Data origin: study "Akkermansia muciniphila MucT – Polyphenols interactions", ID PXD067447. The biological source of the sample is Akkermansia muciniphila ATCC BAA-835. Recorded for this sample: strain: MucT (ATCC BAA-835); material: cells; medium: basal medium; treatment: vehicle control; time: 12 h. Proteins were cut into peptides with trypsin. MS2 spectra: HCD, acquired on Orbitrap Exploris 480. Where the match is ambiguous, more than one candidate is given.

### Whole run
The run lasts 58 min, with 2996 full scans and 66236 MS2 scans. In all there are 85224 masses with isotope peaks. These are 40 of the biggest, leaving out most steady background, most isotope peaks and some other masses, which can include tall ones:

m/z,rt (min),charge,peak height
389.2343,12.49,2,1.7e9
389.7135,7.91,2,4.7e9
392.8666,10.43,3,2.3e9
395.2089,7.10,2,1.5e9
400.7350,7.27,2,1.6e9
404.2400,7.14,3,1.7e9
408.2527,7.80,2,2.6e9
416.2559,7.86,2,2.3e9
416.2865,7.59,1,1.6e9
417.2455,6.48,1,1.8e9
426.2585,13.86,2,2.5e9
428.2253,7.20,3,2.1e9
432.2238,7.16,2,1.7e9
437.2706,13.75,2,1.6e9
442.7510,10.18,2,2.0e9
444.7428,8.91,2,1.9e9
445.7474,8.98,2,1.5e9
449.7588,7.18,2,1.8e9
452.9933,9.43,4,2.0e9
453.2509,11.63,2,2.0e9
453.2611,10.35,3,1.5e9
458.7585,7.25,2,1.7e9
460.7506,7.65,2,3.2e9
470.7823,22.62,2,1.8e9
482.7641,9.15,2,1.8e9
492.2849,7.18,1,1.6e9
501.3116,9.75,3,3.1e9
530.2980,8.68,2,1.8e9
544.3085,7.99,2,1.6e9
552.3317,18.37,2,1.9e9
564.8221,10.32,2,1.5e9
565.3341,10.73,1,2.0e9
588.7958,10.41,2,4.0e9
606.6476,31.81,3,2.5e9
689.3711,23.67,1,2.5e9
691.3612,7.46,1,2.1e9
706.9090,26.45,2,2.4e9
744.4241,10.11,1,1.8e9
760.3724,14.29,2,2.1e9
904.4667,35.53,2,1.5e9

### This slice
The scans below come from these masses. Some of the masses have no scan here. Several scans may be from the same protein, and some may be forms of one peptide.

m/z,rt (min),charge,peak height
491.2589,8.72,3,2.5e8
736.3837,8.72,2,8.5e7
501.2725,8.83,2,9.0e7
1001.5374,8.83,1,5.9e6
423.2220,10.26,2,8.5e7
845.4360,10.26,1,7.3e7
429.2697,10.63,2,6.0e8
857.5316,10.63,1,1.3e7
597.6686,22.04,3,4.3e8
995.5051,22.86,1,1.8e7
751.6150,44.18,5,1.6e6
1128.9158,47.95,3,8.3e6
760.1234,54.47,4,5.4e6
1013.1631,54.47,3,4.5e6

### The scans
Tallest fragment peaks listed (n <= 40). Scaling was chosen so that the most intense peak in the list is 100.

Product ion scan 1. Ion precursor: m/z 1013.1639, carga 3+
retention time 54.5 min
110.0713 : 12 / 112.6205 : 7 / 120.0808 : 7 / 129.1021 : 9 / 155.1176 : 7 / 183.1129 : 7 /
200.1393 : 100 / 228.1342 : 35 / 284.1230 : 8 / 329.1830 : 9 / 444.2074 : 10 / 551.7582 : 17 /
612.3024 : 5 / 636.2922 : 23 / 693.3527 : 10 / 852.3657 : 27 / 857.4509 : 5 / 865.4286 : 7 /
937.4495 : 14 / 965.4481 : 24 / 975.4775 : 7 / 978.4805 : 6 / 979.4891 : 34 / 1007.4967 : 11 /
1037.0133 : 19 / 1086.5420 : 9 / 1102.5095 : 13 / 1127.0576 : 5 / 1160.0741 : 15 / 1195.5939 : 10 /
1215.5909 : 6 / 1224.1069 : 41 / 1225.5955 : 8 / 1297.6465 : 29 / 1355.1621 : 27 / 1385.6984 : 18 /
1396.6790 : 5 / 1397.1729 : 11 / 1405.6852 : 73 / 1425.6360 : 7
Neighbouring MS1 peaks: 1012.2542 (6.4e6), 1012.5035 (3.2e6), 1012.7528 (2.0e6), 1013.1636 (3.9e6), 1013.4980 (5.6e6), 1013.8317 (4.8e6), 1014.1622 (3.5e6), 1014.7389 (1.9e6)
Peaks accounted for: 200.1393 = a2; 1405.6852 = y25++; 1224.1069 = y22++; 228.1342 = b2; 979.4891 = y17++; 1297.6465 = y23++; 852.3657 = y7; 1355.1621 = y24++; 965.4481 = y8; 636.2922 = y5; 1037.0133 = b19++; 1385.6984 = y12; 551.7582 = y9++; 1160.0741 = y20++; 937.4495 = y25+++; 1102.5095 = y9; 110.0713 = imm. H; 1397.1729 = y25-NH3++; 1007.4967 = precursor-NH3+++; 444.2074 = b4; 693.3527 = y12++; 1195.5939 = y21++; 1086.5420 = y19++; 329.1830 = b3; 120.0808 = imm. F; 1215.5909 = y10; 1396.6790 = y25-H2O++
Proposed peptide: NITDFGAFVDLRGMDGLLHITDMSWGR [confident]

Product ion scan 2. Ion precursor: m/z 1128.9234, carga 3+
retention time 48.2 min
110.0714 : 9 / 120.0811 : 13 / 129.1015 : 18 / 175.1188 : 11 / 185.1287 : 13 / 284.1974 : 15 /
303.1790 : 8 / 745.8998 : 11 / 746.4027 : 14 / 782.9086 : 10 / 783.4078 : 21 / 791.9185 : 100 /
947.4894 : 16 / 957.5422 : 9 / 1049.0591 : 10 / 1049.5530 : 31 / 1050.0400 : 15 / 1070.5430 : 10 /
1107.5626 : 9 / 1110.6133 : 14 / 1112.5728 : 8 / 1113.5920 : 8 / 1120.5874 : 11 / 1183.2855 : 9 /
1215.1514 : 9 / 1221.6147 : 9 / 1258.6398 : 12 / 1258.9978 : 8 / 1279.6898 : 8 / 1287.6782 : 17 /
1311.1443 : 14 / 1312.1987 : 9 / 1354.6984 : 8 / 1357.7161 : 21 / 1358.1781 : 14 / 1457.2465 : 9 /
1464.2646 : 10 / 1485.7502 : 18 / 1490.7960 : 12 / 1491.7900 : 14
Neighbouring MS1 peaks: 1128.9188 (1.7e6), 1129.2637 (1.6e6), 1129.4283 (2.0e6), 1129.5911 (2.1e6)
Peaks accounted for: 1049.5530 = y19++; 1357.7161 = y25++; 129.1015 = y1-H2O; 1287.6782 = b13; 120.0811 = imm. F; 1464.2646 = y27++; 1215.1514 = y22++
Proposed peptide: GGLMVNVGVEAFLPGSQ[Deamidated]VDIIPPRDLNEYVGK [possible]

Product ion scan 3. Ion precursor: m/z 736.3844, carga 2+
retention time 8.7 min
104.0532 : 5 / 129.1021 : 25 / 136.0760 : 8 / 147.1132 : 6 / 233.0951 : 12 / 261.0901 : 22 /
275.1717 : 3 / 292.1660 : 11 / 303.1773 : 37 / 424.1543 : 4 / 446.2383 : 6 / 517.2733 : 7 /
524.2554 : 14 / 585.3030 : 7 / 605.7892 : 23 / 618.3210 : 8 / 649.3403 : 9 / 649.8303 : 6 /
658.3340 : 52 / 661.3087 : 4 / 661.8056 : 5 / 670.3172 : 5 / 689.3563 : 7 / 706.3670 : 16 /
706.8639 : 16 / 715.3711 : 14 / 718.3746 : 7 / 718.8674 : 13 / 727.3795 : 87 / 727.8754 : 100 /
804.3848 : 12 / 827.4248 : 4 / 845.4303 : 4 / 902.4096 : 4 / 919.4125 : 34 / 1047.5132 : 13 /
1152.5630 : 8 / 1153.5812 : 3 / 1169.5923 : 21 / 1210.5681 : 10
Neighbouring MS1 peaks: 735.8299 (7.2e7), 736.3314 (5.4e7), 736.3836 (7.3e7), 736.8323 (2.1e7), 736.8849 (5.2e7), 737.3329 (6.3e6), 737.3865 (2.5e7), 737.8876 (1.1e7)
Peaks accounted for: 727.8754 = precursor-NH3++; 727.3795 = precursor-H2O++; 658.3340 = y11++; 303.1773 = y2; 1169.5923 = b10; 1152.5630 = b10-NH3; 585.3030 = b10++; 649.8303 = y11-NH3++; 827.4248 = b7; 845.4303 = y7
Proposed peptide: REVIEAERADQR [probable]
Further peaks fit a co-eluting peptide: MEYKDDATAGNGAK (2+), giving 147.1132 = y1; 261.0901 = b2; 275.1717 = y3; 424.1543 = b3; 446.2383 = y5; 517.2733 = y6; 618.3210 = y7; 689.3563 = y8; 804.3848 = y9; 919.4125 = y10; 1047.5132 = y11; 1210.5681 = y12

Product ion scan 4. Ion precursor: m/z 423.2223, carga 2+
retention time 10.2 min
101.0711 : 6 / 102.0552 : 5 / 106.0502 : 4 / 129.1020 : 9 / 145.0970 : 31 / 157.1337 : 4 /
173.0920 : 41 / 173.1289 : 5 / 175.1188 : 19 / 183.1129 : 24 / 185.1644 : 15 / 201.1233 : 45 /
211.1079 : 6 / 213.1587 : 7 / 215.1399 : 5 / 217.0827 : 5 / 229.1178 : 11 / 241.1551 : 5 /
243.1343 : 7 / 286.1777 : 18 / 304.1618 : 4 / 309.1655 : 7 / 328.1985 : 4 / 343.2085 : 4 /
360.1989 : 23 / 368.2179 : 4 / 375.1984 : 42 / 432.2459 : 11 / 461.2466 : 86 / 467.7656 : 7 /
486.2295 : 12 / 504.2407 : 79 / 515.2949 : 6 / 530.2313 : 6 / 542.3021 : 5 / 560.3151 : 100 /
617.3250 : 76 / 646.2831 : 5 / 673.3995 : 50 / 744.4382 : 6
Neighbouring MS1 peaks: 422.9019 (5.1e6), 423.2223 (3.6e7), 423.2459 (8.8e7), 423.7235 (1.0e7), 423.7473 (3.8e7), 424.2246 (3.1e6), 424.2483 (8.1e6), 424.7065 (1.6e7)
Peaks accounted for: 504.2407 = y4; 617.3250 = y5; 201.1233 = a2; 375.1984 = y3; 175.1188 = y1; 486.2295 = y4-H2O; 229.1178 = b2; 309.1655 = y5++; 211.1079 = b2-H2O; 102.0552 = a1; 304.1618 = y2
Proposed peptide: EVIEAER [confident]
Further peaks fit a co-eluting peptide: TAIVTGAGR (2+), giving 173.0920 = b2; 286.1777 = b3; 360.1989 = y4; 461.2466 = y5; 560.3151 = y6; 673.3995 = y7; 744.4382 = y8

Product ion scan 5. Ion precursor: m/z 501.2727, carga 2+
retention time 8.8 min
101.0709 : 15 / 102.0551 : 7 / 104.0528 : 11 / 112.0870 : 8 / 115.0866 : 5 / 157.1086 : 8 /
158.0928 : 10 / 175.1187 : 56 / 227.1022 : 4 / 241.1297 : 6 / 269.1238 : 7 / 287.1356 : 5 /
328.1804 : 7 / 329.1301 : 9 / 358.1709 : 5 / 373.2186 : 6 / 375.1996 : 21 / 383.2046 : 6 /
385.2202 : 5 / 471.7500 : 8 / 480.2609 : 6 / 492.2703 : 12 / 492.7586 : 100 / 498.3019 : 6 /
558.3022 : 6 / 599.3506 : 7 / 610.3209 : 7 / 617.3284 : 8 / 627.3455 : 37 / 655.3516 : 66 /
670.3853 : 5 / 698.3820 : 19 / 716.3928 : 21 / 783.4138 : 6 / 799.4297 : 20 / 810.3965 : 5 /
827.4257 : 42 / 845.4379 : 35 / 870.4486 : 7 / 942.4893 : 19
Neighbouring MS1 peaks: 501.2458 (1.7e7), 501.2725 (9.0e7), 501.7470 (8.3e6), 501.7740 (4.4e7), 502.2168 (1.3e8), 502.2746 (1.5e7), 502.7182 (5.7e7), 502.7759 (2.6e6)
Against scan 4, the neutral mass is about 156.10 Da heavier. Recurring here: scan 4's y1, y3 and y5. Shifted by that mass: scan 4's b2 to 385.2202 (b3 here).
Peaks accounted for: 492.7586 = precursor-NH3++; 175.1187 = y1; 827.4257 = b7; 627.3455 = b5; 845.4379 = y7; 375.1996 = y3; 716.3928 = y6; 799.4297 = a7; 698.3820 = b6; 492.2703 = precursor-H2O++; 158.0928 = y1-NH3; 112.0870 = imm. R-NH3; 157.1086 = y1-H2O; 617.3284 = y5; 269.1238 = b2-NH3; 610.3209 = b5-NH3; 599.3506 = a5; 102.0551 = imm. E; 498.3019 = b4; 385.2202 = b3; 810.3965 = b7-NH3; 358.1709 = y3-NH3; 287.1356 = y2-NH3; 670.3853 = a6
Proposed peptide: REVIEAER [confident]
Further peaks fit a co-eluting peptide: MSQPNAPTR (2+), giving 373.2186 = y3; 558.3022 = y5; 655.3516 = y6; 783.4138 = y7

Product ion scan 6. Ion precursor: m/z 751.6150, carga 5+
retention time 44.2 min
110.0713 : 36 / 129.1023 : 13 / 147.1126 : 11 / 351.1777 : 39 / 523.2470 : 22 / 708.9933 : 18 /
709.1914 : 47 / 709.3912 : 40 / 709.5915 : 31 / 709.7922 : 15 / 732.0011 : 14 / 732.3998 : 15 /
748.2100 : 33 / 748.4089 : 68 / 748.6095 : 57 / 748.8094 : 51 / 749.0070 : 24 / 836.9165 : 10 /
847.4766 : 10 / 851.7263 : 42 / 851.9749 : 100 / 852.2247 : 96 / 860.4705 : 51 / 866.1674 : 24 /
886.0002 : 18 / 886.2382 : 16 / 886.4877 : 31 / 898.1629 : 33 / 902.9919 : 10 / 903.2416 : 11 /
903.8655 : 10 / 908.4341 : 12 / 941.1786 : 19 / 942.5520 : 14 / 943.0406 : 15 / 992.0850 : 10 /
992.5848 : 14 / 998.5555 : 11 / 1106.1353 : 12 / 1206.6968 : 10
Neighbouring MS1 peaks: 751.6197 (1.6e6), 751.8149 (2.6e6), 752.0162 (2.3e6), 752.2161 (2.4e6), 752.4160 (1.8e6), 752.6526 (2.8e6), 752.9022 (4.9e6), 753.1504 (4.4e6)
Peaks accounted for: 748.4089 = precursor-NH3^5 isotope; 748.6095 = precursor-NH3^5 2nd isotope; 748.8094 = precursor-NH3^5 3rd isotope; 709.1914 = y31^5 isotope; 709.3912 = y31^5 2nd isotope; 351.1777 = b3; 110.0713 = imm. H; 748.2100 = precursor-NH3^5; 709.5915 = y31^5 3rd isotope; 866.1674 = y23+++; 523.2470 = b9++; 886.0002 = y15++; 708.9933 = y31^5; 992.5848 = y17++ isotope; 942.5520 = y16++; 129.1023 = y1-H2O; 1106.1353 = y19++; 908.4341 = b8; 147.1126 = y1; 903.8655 = y24+++; 836.9165 = b15++; 992.0850 = y17++
Proposed peptide: VNHPSEMLHIGQSLEVVILEVDREKERVSLGLK [probable]

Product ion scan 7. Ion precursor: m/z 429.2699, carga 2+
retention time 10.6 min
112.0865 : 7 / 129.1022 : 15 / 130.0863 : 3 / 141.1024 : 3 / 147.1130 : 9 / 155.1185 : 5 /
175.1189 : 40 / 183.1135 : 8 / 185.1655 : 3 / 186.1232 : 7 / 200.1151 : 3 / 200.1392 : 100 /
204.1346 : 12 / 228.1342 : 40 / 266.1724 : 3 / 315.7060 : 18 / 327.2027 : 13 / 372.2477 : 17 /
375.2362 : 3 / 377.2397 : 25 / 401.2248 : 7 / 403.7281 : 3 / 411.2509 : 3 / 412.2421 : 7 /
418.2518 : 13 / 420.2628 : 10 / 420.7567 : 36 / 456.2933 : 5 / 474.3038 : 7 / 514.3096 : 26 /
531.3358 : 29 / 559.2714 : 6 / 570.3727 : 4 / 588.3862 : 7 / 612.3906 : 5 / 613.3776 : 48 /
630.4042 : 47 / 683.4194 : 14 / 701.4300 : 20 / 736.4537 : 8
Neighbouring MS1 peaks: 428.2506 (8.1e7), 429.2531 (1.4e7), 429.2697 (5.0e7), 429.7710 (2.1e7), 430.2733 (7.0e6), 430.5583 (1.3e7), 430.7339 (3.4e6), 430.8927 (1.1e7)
Peaks accounted for: 200.1392 = a2; 613.3776 = y5-NH3; 630.4042 = y5; 175.1189 = y1; 228.1342 = b2; 420.7567 = precursor-NH3++; 531.3358 = y4; 514.3096 = y4-NH3; 315.7060 = y5++; 372.2477 = y6++; 683.4194 = b6; 327.2027 = b3; 418.2518 = y3; 420.2628 = precursor-H2O++; 401.2248 = y3-NH3; 112.0865 = imm. R-NH3; 456.2933 = internal VLSR; 612.3906 = y5-H2O; 266.1724 = y4++
Proposed peptide: NIVLSRR [confident]

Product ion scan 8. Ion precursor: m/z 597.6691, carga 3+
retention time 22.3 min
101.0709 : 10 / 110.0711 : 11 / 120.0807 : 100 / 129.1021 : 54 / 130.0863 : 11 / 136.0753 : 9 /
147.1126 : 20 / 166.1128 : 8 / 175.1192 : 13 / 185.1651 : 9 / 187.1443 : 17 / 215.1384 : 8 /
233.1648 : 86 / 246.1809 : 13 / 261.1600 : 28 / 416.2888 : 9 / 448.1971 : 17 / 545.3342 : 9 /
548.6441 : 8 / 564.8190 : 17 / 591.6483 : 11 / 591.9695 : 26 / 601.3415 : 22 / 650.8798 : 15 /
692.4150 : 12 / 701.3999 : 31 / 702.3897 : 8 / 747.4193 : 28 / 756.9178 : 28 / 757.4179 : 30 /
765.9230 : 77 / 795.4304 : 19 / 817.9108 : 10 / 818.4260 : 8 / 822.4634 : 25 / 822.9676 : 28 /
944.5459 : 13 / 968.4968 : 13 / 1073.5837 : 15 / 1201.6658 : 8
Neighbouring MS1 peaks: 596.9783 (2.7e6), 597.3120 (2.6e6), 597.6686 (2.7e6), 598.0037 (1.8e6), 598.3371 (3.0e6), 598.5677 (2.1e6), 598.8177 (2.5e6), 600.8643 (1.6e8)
Peaks accounted for: 120.0807 = imm. F; 233.1648 = a2; 765.9230 = y14++; 129.1021 = y1-H2O; 701.3999 = y13++; 757.4179 = y14-NH3++; 261.1600 = b2; 822.9676 = y15++ isotope; 756.9178 = y14-H2O++; 822.4634 = y15++; 601.3415 = y11++; 147.1126 = y1; 650.8798 = y12++; 1073.5837 = y10; 246.1809 = y2; 944.5459 = y9; 130.0863 = y1-NH3; 545.3342 = y5; 416.2888 = y4; 1201.6658 = y11; 548.6441 = y15+++
Proposed peptide: FLETVKEGDKVEGIVK [possible] / FLETVKEGDKVEGLVK [possible]

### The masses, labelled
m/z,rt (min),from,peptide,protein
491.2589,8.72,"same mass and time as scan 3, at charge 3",REVIEAERADQR,30S ribosomal protein S1 (B2UME1)
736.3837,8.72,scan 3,REVIEAERADQR,30S ribosomal protein S1 (B2UME1)
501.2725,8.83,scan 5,REVIEAER,30S ribosomal protein S1 (B2UME1)
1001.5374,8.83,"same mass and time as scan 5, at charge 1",REVIEAER,30S ribosomal protein S1 (B2UME1)
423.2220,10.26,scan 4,EVIEAER,30S ribosomal protein S1 (B2UME1)
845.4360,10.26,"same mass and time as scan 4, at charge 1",EVIEAER,30S ribosomal protein S1 (B2UME1)
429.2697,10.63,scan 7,NIVLSRR,30S ribosomal protein S1 (B2UME1)
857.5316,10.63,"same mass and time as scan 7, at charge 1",NIVLSRR,30S ribosomal protein S1 (B2UME1)
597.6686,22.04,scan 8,FLETVKEGDKVEGIVK (I or L uncertain),30S ribosomal protein S1 (B2UME1)
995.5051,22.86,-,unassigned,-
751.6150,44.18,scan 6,VNHPSEMLHIGQSLEVVILEVDREKERVSLGLK,30S ribosomal protein S1 (B2UME1)
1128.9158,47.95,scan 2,GGLMVNVGVEAFLPGSQ[Deamidated]VDIIPPRDLNEYVGK (only a guess),"30S ribosomal protein S1 (B2UME1), if the peptide is right"
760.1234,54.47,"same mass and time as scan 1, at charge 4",NITDFGAFVDLRGMDGLLHITDMSWGR,30S ribosomal protein S1 (B2UME1)
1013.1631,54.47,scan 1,NITDFGAFVDLRGMDGLLHITDMSWGR,30S ribosomal protein S1 (B2UME1)

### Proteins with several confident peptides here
- Scans 1, 3, 4, 5, 6, 7 and 8: 7 peptides of 30S ribosomal protein S1 (Amuc_0247, B2UME1). These scans cover residues 159-176 and 179-254 of its 562 residues. Scan 2 may belong here too.